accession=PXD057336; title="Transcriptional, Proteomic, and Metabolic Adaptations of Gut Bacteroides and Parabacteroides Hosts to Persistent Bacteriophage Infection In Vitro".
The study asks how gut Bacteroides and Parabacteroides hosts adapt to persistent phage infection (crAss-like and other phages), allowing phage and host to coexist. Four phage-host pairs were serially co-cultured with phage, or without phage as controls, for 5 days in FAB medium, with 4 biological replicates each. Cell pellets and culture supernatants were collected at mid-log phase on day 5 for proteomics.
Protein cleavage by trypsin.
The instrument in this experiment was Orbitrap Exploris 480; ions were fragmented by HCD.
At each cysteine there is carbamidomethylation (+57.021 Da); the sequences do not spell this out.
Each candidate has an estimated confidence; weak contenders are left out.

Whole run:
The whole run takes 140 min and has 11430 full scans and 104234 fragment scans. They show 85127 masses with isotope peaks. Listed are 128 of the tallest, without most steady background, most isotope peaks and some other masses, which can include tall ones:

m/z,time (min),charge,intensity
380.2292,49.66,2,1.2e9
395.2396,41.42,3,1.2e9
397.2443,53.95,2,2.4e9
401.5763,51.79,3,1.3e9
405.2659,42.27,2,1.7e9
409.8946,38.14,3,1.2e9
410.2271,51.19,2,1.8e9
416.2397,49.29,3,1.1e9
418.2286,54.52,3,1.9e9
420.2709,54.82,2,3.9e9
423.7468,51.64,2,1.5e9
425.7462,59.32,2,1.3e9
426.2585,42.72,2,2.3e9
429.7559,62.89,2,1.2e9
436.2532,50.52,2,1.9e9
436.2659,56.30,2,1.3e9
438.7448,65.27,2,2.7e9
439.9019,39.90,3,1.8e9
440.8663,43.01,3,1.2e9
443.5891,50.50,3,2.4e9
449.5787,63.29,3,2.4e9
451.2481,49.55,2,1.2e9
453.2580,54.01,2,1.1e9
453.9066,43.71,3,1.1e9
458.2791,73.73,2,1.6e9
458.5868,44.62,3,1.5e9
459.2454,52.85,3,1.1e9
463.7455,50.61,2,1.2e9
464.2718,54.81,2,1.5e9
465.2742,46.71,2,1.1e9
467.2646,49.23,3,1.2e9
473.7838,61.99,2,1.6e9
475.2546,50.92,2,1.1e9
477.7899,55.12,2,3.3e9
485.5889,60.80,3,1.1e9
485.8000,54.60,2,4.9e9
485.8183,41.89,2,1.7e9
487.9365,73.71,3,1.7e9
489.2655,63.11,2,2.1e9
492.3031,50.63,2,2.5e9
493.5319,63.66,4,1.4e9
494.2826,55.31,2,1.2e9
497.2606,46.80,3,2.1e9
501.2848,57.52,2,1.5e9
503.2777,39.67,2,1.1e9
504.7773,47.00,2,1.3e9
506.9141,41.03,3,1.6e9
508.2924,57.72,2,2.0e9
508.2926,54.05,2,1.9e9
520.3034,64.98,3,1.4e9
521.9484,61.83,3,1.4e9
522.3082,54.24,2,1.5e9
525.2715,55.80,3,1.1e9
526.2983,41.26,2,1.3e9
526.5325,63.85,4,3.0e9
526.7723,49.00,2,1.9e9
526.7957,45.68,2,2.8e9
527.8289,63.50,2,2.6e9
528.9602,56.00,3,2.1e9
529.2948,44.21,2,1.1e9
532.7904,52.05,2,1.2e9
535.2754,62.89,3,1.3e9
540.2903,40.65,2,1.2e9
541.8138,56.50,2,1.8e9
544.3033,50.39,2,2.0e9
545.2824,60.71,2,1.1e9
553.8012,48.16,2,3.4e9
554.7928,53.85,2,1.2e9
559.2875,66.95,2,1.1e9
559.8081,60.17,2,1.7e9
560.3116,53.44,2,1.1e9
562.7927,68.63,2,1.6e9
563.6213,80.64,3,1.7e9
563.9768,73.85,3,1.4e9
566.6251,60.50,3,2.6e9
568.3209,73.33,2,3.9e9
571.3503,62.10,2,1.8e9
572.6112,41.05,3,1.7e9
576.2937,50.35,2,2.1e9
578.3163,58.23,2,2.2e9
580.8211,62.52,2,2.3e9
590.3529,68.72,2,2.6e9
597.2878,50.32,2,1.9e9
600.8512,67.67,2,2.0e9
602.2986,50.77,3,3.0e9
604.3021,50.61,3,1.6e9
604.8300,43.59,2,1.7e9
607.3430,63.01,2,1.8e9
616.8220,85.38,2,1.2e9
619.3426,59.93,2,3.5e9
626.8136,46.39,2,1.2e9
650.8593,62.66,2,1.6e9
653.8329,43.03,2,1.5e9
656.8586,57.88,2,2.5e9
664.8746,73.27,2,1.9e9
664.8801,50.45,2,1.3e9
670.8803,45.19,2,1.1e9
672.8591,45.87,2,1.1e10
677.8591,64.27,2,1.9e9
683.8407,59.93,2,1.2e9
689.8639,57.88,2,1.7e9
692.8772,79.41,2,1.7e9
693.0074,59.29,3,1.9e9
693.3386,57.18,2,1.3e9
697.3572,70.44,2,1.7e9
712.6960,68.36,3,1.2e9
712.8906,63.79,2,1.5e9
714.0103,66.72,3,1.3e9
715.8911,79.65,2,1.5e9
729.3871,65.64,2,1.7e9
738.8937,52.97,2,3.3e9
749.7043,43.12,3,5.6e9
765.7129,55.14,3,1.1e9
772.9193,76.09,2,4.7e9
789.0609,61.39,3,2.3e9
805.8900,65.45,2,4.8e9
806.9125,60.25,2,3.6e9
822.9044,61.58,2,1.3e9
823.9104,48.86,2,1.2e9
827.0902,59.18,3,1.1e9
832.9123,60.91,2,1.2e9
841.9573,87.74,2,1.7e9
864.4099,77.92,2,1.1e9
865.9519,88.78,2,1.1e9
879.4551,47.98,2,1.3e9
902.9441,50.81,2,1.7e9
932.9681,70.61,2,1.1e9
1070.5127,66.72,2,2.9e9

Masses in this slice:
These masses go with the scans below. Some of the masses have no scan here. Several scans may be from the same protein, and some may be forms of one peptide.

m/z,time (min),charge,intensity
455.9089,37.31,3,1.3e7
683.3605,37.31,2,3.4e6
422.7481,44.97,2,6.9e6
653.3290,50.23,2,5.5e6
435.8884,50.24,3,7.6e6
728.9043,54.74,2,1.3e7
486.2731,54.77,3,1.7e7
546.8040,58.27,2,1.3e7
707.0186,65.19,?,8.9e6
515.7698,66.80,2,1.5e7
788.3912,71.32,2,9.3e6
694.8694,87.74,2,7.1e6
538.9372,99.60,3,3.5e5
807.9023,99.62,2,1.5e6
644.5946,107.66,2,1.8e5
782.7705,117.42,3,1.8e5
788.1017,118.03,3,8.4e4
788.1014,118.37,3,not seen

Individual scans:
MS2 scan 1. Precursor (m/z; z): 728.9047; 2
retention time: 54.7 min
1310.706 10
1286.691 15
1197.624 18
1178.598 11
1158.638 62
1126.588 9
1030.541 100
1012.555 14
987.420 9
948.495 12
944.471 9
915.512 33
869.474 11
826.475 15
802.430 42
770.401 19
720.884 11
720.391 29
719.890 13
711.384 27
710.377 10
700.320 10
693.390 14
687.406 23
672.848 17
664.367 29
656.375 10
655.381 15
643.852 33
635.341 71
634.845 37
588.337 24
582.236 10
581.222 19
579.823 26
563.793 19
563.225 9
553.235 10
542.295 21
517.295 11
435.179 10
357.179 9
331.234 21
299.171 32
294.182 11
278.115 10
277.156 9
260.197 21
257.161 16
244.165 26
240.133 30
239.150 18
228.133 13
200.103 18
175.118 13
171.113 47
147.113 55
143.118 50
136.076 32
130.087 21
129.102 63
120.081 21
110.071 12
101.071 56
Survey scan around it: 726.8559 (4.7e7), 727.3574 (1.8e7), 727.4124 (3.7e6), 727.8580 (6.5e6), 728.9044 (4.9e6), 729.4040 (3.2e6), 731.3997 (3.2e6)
What it could be:
- AVQKDIDVAADALK: near certain
Fragment annotation: 101.071 Imm-Q, 129.102 y1-H2O, 130.087 y1-NH3, 143.118 a2, 147.113 y1, 171.113 b2, 228.133 int(VQ), 257.161 int(QK), 260.197 y2, 299.171 b3, 331.234 y3, 357.179 int(DVAA), 517.295 y5, 542.295 b5, 563.793 b11²⁺, 579.823 y11²⁺, 588.337 y6, 634.845 y12-H2O²⁺, 635.341 y12-NH3²⁺, 643.852 y12²⁺, 655.381 b6, 687.406 y7, 693.390 y13²⁺, 719.890 prec-H2O²⁺, 720.391 prec-NH3²⁺, 770.401 b7, 802.430 y8, 869.474 b8, 915.512 y9, 1030.541 y10, 1126.588 b11, 1158.638 y11, 1197.624 b12, 1286.691 y12, 1310.706 b13

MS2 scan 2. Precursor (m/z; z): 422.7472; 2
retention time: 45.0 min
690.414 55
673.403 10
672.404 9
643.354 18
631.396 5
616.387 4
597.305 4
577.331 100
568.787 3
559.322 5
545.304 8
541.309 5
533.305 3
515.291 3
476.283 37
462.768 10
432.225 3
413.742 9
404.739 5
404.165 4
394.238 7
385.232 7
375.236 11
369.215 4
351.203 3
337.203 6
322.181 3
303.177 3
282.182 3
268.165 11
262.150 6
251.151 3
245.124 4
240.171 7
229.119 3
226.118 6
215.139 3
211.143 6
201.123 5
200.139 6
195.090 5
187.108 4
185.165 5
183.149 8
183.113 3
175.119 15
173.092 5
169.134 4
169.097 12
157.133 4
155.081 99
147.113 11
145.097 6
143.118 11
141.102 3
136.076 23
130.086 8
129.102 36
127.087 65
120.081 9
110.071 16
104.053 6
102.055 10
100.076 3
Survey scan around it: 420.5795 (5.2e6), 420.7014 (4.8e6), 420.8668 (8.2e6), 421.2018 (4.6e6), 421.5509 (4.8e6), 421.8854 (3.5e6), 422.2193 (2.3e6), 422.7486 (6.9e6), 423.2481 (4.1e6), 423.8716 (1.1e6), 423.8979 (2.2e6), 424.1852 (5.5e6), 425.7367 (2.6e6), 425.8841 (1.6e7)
What it could be:
- GPLTTISR: near certain
Fragment annotation: 127.087 a2, 155.081 b2, 175.119 y1, 183.113 int(IS-H2O), 183.149 int(PL-CO), 201.123 int(IS), 211.143 int(PL), 215.139 int(LT), 240.171 a3, 245.124 y2-NH3, 262.150 y2, 268.165 b3, 351.203 b4-H2O, 369.215 b4, 375.236 y3, 385.232 y7-H2O²⁺, 394.238 y7²⁺, 413.742 prec-H2O²⁺, 476.283 y4, 559.322 y5-H2O, 577.331 y5, 672.404 y6-H2O, 690.414 y6

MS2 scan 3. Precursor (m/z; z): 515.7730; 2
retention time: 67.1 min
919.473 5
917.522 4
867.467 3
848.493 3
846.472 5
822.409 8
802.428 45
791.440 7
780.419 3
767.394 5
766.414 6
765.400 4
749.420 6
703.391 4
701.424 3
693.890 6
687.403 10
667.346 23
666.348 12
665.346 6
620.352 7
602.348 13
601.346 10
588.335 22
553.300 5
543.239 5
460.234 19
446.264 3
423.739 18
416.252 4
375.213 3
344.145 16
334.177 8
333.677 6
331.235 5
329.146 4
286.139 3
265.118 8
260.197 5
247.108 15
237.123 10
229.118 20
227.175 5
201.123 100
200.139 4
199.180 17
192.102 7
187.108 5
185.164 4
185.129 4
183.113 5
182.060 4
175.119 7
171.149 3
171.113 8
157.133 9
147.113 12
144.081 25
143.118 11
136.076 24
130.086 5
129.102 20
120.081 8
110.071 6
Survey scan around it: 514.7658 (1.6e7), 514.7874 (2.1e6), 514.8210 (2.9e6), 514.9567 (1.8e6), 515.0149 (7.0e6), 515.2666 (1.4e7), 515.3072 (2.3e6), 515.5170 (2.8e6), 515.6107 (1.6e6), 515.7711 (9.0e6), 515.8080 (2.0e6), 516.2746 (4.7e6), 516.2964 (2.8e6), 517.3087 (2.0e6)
Compared with scan 1, this peptide measures about 426.26 Da lighter. Shared peaks include scan 1's y1, y2, y3, y6, y7 and y8. Shifted by that mass: scan 1's b6 to 229.118 (b2 here), b7 to 344.145 (b3 here).
What it could be:
- DIDVAADALK: near certain
Fragment annotation: 129.102 y1-H2O, 130.086 y1-NH3, 147.113 y1, 201.123 a2, 229.118 b2, 260.197 y2, 286.139 int(DVA), 329.146 int(AADA), 331.235 y3, 344.145 b3, 446.264 y4, 588.335 y6, 687.403 y7, 802.428 y8

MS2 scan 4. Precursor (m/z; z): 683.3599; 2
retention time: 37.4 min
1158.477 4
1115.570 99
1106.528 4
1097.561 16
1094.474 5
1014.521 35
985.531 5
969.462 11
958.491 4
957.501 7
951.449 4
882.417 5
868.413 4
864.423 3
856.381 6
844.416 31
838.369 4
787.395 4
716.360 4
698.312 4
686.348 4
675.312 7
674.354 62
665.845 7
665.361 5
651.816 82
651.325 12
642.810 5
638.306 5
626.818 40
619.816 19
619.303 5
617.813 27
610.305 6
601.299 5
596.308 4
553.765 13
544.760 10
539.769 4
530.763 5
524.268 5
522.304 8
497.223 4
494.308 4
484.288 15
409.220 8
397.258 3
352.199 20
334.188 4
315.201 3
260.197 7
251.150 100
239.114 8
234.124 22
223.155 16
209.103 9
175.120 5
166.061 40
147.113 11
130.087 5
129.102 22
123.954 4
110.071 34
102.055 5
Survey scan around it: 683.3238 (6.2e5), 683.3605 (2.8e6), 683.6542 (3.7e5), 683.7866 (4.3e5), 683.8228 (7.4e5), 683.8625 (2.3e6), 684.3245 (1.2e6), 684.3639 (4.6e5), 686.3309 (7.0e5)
What it could be:
- IHTGIGTSDSHIK: near certain
Fragment annotation: 110.071 Imm-H, 129.102 y1-H2O, 130.087 y1-NH3, 147.113 y1, 223.155 a2, 239.114 int(HT), 251.150 b2, 260.197 y2, 334.188 b3-H2O, 352.199 b3, 397.258 y3, 409.220 b4, 484.288 y4, 494.308 a5, 522.304 b5, 544.760 b11-H2O²⁺, 553.765 b11²⁺, 601.299 b12-H2O²⁺, 610.305 b12²⁺, 617.813 y12-H2O²⁺, 626.818 y12²⁺, 674.354 prec-H2O²⁺, 686.348 y6, 787.395 y7, 844.416 y8, 864.423 b9-H2O, 951.449 b10-H2O, 957.501 y9, 969.462 b10, 1014.521 y10, 1097.561 y11-H2O, 1106.528 b11, 1115.570 y11

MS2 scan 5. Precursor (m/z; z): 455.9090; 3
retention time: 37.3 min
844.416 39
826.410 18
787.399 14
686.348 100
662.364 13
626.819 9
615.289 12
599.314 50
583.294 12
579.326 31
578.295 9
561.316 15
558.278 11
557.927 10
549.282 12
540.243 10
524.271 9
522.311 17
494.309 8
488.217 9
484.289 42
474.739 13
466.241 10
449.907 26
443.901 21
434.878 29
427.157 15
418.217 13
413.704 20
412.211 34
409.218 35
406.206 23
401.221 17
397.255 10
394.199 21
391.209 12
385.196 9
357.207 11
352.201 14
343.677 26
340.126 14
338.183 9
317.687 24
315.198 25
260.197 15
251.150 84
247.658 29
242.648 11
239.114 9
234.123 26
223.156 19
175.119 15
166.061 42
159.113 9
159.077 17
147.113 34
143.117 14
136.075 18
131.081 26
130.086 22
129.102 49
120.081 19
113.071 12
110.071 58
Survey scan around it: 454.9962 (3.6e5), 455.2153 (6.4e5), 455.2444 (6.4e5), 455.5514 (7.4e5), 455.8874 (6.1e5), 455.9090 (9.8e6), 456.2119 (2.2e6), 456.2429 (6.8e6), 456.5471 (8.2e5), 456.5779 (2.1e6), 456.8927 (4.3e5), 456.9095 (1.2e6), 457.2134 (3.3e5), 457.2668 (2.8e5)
Same neutral mass as scan 4, in a different charge state and at about the same time. The peaks in common include scan 4's y1, y2, y3, y4, y6, y7, y8 and y12²⁺.
What it could be:
- IHTGIGTSDSHIK: near certain
Fragment annotation: 110.071 Imm-H, 129.102 y1-H2O, 130.086 y1-NH3, 131.081 int(TG-CO), 147.113 y1, 159.077 int(TG), 223.156 a2, 239.114 int(HT), 242.648 y4²⁺, 251.150 b2, 260.197 y2, 338.183 int(SHI), 340.126 int(DSH), 343.677 y6²⁺, 352.201 b3, 385.196 y7-H2O²⁺, 391.209 b4-H2O, 394.199 y7²⁺, 397.255 y3, 409.218 b4, 413.704 y8-H2O²⁺, 418.217 y12³⁺, 427.157 int(SDSH), 449.907 prec-H2O³⁺, 484.289 y4, 494.309 a5, 522.311 b5, 549.282 y11-H2O²⁺, 561.316 b6-H2O, 579.326 b6, 599.314 y5, 626.819 y12²⁺, 662.364 b7-H2O, 686.348 y6, 787.399 y7, 826.410 y8-H2O, 844.416 y8

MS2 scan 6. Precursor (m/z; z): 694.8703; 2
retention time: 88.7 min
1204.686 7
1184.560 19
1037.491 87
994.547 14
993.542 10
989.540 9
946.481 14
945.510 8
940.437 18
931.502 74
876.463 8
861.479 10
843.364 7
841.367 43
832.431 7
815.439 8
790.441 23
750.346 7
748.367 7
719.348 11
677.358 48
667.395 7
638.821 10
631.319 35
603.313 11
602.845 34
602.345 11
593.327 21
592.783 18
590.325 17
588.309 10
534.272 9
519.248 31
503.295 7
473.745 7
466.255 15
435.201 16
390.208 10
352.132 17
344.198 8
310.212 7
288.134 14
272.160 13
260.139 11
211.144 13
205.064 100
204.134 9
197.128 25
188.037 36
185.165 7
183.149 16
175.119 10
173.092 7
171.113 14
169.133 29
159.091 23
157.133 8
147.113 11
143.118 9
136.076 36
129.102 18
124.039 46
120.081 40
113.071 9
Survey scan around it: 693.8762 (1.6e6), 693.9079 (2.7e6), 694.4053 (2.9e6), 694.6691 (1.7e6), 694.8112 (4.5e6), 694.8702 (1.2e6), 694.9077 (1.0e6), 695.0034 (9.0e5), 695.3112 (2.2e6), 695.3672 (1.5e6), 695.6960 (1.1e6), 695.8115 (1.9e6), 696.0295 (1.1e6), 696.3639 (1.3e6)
What it could be:
- AVTWPTICALTR: very likely
Fragment annotation: 143.118 a2, 159.091 Imm-W, 171.113 b2, 175.119 y1, 272.160 b3, 466.255 y8²⁺, 931.502 y8
Probable second peptide in the scan: GM(+15.99)FPVFCVCAGK, 2+, precursor 694.81. Ions: 147.113 y1, 204.134 y2, 205.064 b2, 352.132 b3, 435.201 y4, 534.272 y5, 841.367 y7, 940.437 y8, 1037.491 y9, 1184.560 y10

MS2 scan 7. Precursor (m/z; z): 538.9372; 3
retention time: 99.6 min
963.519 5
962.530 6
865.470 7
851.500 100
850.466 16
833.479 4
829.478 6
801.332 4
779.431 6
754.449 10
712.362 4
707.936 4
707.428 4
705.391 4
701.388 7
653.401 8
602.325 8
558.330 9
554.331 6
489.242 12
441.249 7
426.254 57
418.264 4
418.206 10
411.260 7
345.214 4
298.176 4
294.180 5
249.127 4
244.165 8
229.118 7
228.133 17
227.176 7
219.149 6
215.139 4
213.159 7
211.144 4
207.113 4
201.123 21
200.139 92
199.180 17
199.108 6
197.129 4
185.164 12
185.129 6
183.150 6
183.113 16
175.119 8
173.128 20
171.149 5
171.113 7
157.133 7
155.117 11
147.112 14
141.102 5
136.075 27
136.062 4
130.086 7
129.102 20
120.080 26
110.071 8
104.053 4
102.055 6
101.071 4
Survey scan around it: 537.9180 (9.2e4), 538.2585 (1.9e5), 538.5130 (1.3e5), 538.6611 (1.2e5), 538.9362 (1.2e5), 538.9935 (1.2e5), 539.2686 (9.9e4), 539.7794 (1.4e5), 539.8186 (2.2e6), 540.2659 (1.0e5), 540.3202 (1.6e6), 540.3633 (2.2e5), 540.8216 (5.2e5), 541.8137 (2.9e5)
What it could be:
- DINDDDILVLAGADR: very likely
Fragment annotation: 175.119 y1, 201.123 a2, 229.118 b2, 418.206 y4, 489.242 y5, 602.325 y6, 701.388 y7, 801.332 b7
Probable second peptide in the scan: NIPTVLFFK, 2+, precursor 539.82. Ions: 147.112 y1, 228.133 b2, 294.180 y2, 441.249 y3, 554.331 y4, 653.401 y5, 754.449 y6, 851.500 y7

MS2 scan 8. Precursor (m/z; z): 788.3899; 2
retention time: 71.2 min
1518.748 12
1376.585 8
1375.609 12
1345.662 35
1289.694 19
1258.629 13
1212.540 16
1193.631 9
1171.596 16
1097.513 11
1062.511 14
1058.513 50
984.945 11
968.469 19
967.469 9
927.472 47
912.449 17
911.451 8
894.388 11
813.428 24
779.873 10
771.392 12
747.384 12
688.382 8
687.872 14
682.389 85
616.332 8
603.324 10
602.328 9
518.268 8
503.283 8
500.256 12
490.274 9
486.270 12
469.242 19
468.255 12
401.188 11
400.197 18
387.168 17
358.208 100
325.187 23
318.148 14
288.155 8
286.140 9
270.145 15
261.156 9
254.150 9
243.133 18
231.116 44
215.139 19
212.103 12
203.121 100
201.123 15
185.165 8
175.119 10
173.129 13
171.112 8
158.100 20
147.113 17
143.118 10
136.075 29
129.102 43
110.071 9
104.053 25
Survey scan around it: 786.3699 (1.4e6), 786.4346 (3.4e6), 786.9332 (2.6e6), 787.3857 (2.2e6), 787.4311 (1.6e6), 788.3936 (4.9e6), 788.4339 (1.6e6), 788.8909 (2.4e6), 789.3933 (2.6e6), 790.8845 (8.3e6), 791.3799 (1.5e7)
What it could be:
- MVSSLMNMPVQPNK: near certain
Fragment annotation: 104.053 Imm-M, 129.102 y1-H2O, 147.113 y1, 173.129 int(SL-CO), 201.123 int(SL), 203.121 a2, 212.103 int(PN), 231.116 b2, 261.156 y2, 270.145 int(SSL-H2O), 288.155 int(SSL), 318.148 b3, 325.187 int(PVQ), 358.208 y3, 387.168 b4-H2O, 468.255 y4-H2O, 469.242 y4-NH3, 486.270 y4, 500.256 b5-H2O, 518.268 b5, 682.389 y6, 779.873 prec-NH3²⁺, 813.428 y7, 894.388 b8, 927.472 y8, 1058.513 y9, 1171.596 y10, 1258.629 y11, 1345.662 y12

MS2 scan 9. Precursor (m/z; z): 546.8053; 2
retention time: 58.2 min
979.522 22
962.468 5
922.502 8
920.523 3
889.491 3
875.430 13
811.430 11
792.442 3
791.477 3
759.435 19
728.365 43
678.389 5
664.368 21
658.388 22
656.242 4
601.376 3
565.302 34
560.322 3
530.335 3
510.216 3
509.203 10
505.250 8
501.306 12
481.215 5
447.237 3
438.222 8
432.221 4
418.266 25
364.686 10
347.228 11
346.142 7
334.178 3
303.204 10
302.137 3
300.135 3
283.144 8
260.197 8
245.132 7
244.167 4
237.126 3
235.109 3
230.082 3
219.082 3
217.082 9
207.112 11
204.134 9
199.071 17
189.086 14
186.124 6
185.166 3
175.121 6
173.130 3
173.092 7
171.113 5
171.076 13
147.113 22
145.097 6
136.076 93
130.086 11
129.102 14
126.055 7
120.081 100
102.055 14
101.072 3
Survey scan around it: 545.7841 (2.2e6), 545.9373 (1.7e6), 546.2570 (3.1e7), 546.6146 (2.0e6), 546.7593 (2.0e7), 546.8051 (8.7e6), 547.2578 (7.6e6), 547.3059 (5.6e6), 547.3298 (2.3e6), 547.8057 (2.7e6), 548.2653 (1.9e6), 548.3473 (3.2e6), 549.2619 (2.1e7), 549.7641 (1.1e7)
What it could be:
- IGYTGAIIER: near certain
Fragment annotation: 102.055 Imm-E, 136.076 Imm-Y, 171.113 b2, 175.121 y1, 334.178 b3, 530.335 y4, 601.376 y5, 658.388 y6, 759.435 y7, 922.502 y8, 979.522 y9
Probable second peptide in the scan: ESFYM(+15.99)ASLK, 2+, precursor 546.26. Ions: 147.113 y1, 217.082 b2, 260.197 y2, 347.228 y3, 418.266 y4, 565.302 y5, 728.365 y6, 875.430 y7, 962.468 y8

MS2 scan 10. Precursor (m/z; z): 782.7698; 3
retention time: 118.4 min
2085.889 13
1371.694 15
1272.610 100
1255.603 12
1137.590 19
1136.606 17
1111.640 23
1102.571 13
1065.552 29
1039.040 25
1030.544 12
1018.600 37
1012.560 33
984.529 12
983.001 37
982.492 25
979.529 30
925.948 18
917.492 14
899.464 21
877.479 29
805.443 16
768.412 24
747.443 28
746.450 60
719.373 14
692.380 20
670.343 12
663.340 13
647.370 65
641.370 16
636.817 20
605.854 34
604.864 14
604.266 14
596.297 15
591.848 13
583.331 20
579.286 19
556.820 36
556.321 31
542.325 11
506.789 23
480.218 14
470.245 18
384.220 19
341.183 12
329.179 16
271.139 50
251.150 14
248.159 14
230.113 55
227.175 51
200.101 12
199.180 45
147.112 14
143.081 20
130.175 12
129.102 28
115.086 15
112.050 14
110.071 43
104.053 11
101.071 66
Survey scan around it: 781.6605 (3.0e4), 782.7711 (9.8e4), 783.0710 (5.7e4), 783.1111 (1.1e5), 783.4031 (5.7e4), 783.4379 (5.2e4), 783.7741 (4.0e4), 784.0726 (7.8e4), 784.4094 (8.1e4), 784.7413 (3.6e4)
What it could be:
- LLSAEKLQEVVASTMVGGATLTK: very likely
Fragment annotation: 101.071 Imm-Q, 104.053 Imm-M, 129.102 y1-H2O, 147.112 y1, 199.180 a2, 227.175 b2, 230.113 int(GAT), 248.159 y2, 329.179 int(AEK), 506.789 b9²⁺, 556.321 b10²⁺, 556.820 b10²⁺ iso1, 605.854 b11²⁺, 641.370 b12²⁺, 647.370 y7, 746.450 y8, 877.479 y9, 984.529 b20-H2O²⁺, 1012.560 b9, 1065.552 y11, 1111.640 b10, 1136.606 y12
Probable second peptide in the scan: AAQLLNDLHVPFEMNALSAHR, 3+, precursor 783.06. Ions: 143.081 b2, 271.139 b3, 384.220 b4, 470.245 y4, 583.331 y5, 768.412 y7, 1272.610 y11

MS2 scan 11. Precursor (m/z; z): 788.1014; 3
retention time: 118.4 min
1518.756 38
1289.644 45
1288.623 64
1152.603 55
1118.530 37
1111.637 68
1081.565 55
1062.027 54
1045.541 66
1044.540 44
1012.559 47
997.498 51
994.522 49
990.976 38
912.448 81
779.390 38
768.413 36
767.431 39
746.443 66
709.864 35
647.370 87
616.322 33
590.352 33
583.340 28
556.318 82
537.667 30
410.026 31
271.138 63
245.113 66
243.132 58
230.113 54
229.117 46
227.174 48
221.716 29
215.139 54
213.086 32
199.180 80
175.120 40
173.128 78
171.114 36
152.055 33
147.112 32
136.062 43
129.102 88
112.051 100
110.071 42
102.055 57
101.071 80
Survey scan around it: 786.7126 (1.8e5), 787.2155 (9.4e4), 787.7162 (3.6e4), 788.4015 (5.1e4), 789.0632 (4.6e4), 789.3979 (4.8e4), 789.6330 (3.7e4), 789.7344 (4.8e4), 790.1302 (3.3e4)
Compared with scan 10, this peptide measures about 15.99 Da heavier. Recurring here: that scan's b2, b9, b10, b10²⁺, y1, y7 and y8. Shifted by that mass: that scan's y11 to 1081.565, y12 to 1152.603.
What it could be:
- LLSAEKLQEVVASTM(+15.99)VGGATLTK: very likely
Fragment annotation: 101.071 Imm-Q, 102.055 Imm-E, 129.102 y1-H2O, 147.112 y1, 199.180 a2, 227.174 b2, 230.113 int(GAT), 556.318 b10²⁺, 590.352 y6, 647.370 y7, 746.443 y8, 994.522 y10, 1012.559 b9, 1081.565 y11, 1111.637 b10, 1152.603 y12

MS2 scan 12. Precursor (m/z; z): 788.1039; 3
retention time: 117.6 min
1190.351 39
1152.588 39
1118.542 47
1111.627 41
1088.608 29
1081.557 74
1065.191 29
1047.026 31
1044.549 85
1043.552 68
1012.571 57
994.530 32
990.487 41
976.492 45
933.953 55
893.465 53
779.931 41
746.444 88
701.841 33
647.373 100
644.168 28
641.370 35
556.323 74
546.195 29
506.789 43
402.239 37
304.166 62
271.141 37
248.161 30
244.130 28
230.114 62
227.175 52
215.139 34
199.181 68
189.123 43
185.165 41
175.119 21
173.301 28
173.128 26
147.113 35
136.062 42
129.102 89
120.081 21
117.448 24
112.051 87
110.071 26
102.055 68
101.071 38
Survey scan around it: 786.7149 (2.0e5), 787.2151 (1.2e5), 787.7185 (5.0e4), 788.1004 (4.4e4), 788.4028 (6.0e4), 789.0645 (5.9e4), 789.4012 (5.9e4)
The same precursor as scan 11. Recurring here: scan 11's b10, b10²⁺, y1, y7, y8, y10, y11 and y12.
What it could be:
- LLSAEKLQEVVASTM(+15.99)VGGATLTK: near certain
Fragment annotation: 101.071 Imm-Q, 102.055 Imm-E, 129.102 y1-H2O, 147.113 y1, 199.181 a2, 227.175 b2, 230.114 int(GAT), 248.161 y2, 506.789 b9²⁺, 556.323 b10²⁺, 641.370 b12²⁺, 647.373 y7, 746.444 y8, 893.465 y9, 994.530 y10, 1012.571 b9, 1081.557 y11, 1111.627 b10, 1152.588 y12

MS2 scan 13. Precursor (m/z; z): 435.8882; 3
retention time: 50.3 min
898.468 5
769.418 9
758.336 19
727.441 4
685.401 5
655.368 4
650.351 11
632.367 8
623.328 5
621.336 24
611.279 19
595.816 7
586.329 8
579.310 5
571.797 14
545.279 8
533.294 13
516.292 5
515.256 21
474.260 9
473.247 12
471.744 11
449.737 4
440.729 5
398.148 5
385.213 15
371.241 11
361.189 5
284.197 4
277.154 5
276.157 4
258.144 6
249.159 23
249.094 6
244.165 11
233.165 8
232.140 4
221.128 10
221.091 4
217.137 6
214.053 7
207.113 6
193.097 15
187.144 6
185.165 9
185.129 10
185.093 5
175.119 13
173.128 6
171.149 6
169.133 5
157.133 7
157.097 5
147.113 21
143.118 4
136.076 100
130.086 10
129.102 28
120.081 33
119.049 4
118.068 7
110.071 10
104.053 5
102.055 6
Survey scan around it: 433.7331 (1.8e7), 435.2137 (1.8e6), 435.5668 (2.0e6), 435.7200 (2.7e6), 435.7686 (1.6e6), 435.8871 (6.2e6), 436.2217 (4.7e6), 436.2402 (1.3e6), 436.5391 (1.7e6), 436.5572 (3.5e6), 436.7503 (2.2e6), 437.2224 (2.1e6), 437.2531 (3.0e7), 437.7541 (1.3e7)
What it could be:
- YLMEHVSGIEK: near certain
Fragment annotation: 102.055 Imm-E, 104.053 Imm-M, 110.071 Imm-H, 129.102 y1-H2O, 130.086 y1-NH3, 136.076 Imm-Y, 147.113 y1, 249.159 a2, 258.144 y2-H2O, 276.157 y2, 277.154 b2, 385.213 y7²⁺, 398.148 int(MEH), 440.729 y8-H2O²⁺, 449.737 y8²⁺, 515.256 y9²⁺, 533.294 y5, 571.797 y10²⁺, 632.367 y6, 769.418 y7, 898.468 y8

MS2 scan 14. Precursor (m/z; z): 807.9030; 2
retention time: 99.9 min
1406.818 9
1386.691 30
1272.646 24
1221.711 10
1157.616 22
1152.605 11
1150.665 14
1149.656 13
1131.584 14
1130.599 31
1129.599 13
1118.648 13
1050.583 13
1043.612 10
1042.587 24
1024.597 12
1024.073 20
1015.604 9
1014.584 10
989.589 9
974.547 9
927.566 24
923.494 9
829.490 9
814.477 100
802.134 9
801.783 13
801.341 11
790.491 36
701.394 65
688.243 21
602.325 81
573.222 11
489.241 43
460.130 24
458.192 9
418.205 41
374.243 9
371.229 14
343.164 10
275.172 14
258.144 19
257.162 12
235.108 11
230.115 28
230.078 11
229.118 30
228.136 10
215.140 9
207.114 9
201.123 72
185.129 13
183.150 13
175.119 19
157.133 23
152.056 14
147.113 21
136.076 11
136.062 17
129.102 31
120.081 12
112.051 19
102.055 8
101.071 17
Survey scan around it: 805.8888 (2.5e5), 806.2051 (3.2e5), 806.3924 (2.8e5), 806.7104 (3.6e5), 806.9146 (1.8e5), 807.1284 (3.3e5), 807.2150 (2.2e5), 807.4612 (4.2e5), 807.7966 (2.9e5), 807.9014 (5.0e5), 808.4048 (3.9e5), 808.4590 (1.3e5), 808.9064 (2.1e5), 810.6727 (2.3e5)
Same neutral mass as scan 7, at another charge and at about the same time. The peaks in common include scan 7's b2, y1, y4, y5, y6 and y7.
What it could be:
- DINDDDILVLAGADR: near certain
Fragment annotation: 157.133 int(LA-CO), 175.119 y1, 185.129 int(LA), 201.123 a2, 228.136 int(IN), 229.118 b2, 230.078 int(ND), 343.164 b3, 418.205 y4, 458.192 b4, 460.130 int(NDDD), 489.241 y5, 573.222 b5, 602.325 y6, 688.243 b6, 701.394 y7, 814.477 y8, 927.566 y9, 1042.587 y10, 1157.616 y11, 1272.646 y12, 1386.691 y13

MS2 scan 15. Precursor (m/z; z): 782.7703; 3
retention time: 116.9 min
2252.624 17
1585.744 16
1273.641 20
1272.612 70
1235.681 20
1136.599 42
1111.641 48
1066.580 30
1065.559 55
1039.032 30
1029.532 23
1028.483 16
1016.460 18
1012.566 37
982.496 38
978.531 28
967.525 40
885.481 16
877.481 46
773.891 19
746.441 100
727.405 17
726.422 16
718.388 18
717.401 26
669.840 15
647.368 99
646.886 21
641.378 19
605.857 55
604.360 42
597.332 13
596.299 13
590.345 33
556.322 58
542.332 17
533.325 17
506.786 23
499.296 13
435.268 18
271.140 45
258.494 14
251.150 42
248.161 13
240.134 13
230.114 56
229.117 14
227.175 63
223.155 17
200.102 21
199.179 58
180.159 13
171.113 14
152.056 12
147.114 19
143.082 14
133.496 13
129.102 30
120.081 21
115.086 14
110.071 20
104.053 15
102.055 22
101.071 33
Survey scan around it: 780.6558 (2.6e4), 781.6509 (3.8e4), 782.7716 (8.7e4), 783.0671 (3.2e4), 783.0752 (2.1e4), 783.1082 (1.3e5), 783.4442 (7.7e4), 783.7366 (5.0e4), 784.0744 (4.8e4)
The same precursor as scan 10. The peaks in common include scan 10's b12²⁺, y1, y2, y7, y8, y9, y11 and y12.
What it could be:
- LLSAEKLQEVVASTMVGGATLTK: near certain
Fragment annotation: 101.071 Imm-Q, 102.055 Imm-E, 104.053 Imm-M, 129.102 y1-H2O, 147.114 y1, 171.113 int(VA), 199.179 a2, 227.175 b2, 229.117 int(EV), 230.114 int(GAT), 248.161 y2, 506.786 b9²⁺, 533.325 y5, 556.322 b10²⁺, 590.345 y6, 597.332 b11-NH3²⁺, 605.857 b11²⁺, 641.378 b12²⁺, 647.368 y7, 726.422 b14-H2O²⁺, 746.441 y8, 877.481 y9, 978.531 y10, 1012.566 b9, 1065.559 y11, 1111.641 b10, 1136.599 y12, 1235.681 y13

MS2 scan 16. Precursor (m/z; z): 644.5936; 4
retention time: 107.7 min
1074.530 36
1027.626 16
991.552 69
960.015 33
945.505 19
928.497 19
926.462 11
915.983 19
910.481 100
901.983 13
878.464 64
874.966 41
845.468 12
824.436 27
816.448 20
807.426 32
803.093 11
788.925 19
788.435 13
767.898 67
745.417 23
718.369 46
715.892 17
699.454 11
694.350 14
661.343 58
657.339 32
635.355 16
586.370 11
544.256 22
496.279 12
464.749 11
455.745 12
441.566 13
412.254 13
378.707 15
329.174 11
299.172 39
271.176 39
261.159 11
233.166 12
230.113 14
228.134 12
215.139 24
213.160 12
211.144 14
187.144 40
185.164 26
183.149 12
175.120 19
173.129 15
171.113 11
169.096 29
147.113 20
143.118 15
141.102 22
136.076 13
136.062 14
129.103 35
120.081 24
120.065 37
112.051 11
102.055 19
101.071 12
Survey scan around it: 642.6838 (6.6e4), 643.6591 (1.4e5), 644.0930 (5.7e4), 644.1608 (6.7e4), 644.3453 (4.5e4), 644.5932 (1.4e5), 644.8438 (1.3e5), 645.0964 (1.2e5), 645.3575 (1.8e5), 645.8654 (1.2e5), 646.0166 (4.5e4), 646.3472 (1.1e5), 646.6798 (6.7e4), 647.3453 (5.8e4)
What it could be:
- PAFGGNIVATIVNPEHRPQMATVR: very likely
Fragment annotation: 101.071 Imm-Q, 102.055 Imm-E, 120.081 Imm-F, 141.102 a2, 143.118 int(VA-CO), 169.096 b2, 171.113 int(VA), 175.120 y1, 185.164 int(IV-CO), 187.144 int(TI-CO), 213.160 int(IV), 215.139 int(TI), 228.134 int(NI), 544.256 b6, 657.339 b7, 661.343 y11²⁺, 718.369 y12²⁺, 767.898 y13²⁺, 803.093 y22³⁺, 824.436 y14²⁺, 874.966 y15²⁺, 878.464 b17-H2O²⁺, 901.983 y16-NH3²⁺, 910.481 y16²⁺, 928.497 b10, 960.015 y17²⁺
Probable second peptide in the scan: AGGIIAIM(+15.99)SELAK, 2+, precursor 645.36. Ions: 147.113 y1, 299.172 b4, 412.254 b5, 807.426 y7, 991.552 y9

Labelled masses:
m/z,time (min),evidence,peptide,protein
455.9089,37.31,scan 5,IHTGIGTSDSHIK,leuA
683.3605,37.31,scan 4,IHTGIGTSDSHIK,leuA
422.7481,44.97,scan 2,GPLTTISR,Glycosyltransferase family 1 protein (A0A4Q5HD09)
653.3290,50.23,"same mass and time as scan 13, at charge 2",YLMEHVSGIEK,leuA
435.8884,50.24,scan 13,YLMEHVSGIEK,leuA
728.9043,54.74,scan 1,AVQKDIDVAADALK,leuA
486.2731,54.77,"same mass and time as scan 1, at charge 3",AVQKDIDVAADALK,leuA
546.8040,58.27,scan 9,IGYTGAIIER,Glycosyltransferase family 1 protein (A0A4Q5HD09)
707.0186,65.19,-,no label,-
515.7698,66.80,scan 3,DIDVAADALK,leuA
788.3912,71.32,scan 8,MVSSLMNMPVQPNK,leuA
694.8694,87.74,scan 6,AVTWPTICALTR,leuA
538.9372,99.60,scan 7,DINDDDILVLAGADR,leuA
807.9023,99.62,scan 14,DINDDDILVLAGADR,leuA
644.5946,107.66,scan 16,PAFGGNIVATIVNPEHRPQMATVR,acrA
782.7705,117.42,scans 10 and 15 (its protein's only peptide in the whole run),LLSAEKLQEVVASTMVGGATLTK,mdh (rests on one peptide)
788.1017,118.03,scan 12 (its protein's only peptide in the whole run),LLSAEKLQEVVASTM(+15.99)VGGATLTK,mdh (rests on one peptide)
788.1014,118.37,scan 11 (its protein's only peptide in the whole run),LLSAEKLQEVVASTM(+15.99)VGGATLTK,mdh (rests on one peptide)

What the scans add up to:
- Scans 1, 3, 4, 5, 6, 7, 8, 13 and 14: 7 peptides of 2-isopropylmalate synthase (leuA, A0A412Y5U1, Bacteroides intestinalis). These scans cover residues 64-89, 96-108, 186-196, 271-284 and 368-382 of its 498 residues.
- Scans 2 and 9: 2 peptides of Glycosyltransferase family 1 protein (EAJ06_11875, A0A4Q5HD09, Bacteroides intestinalis). These scans cover residues 53-60 and 231-240 of its 403 residues.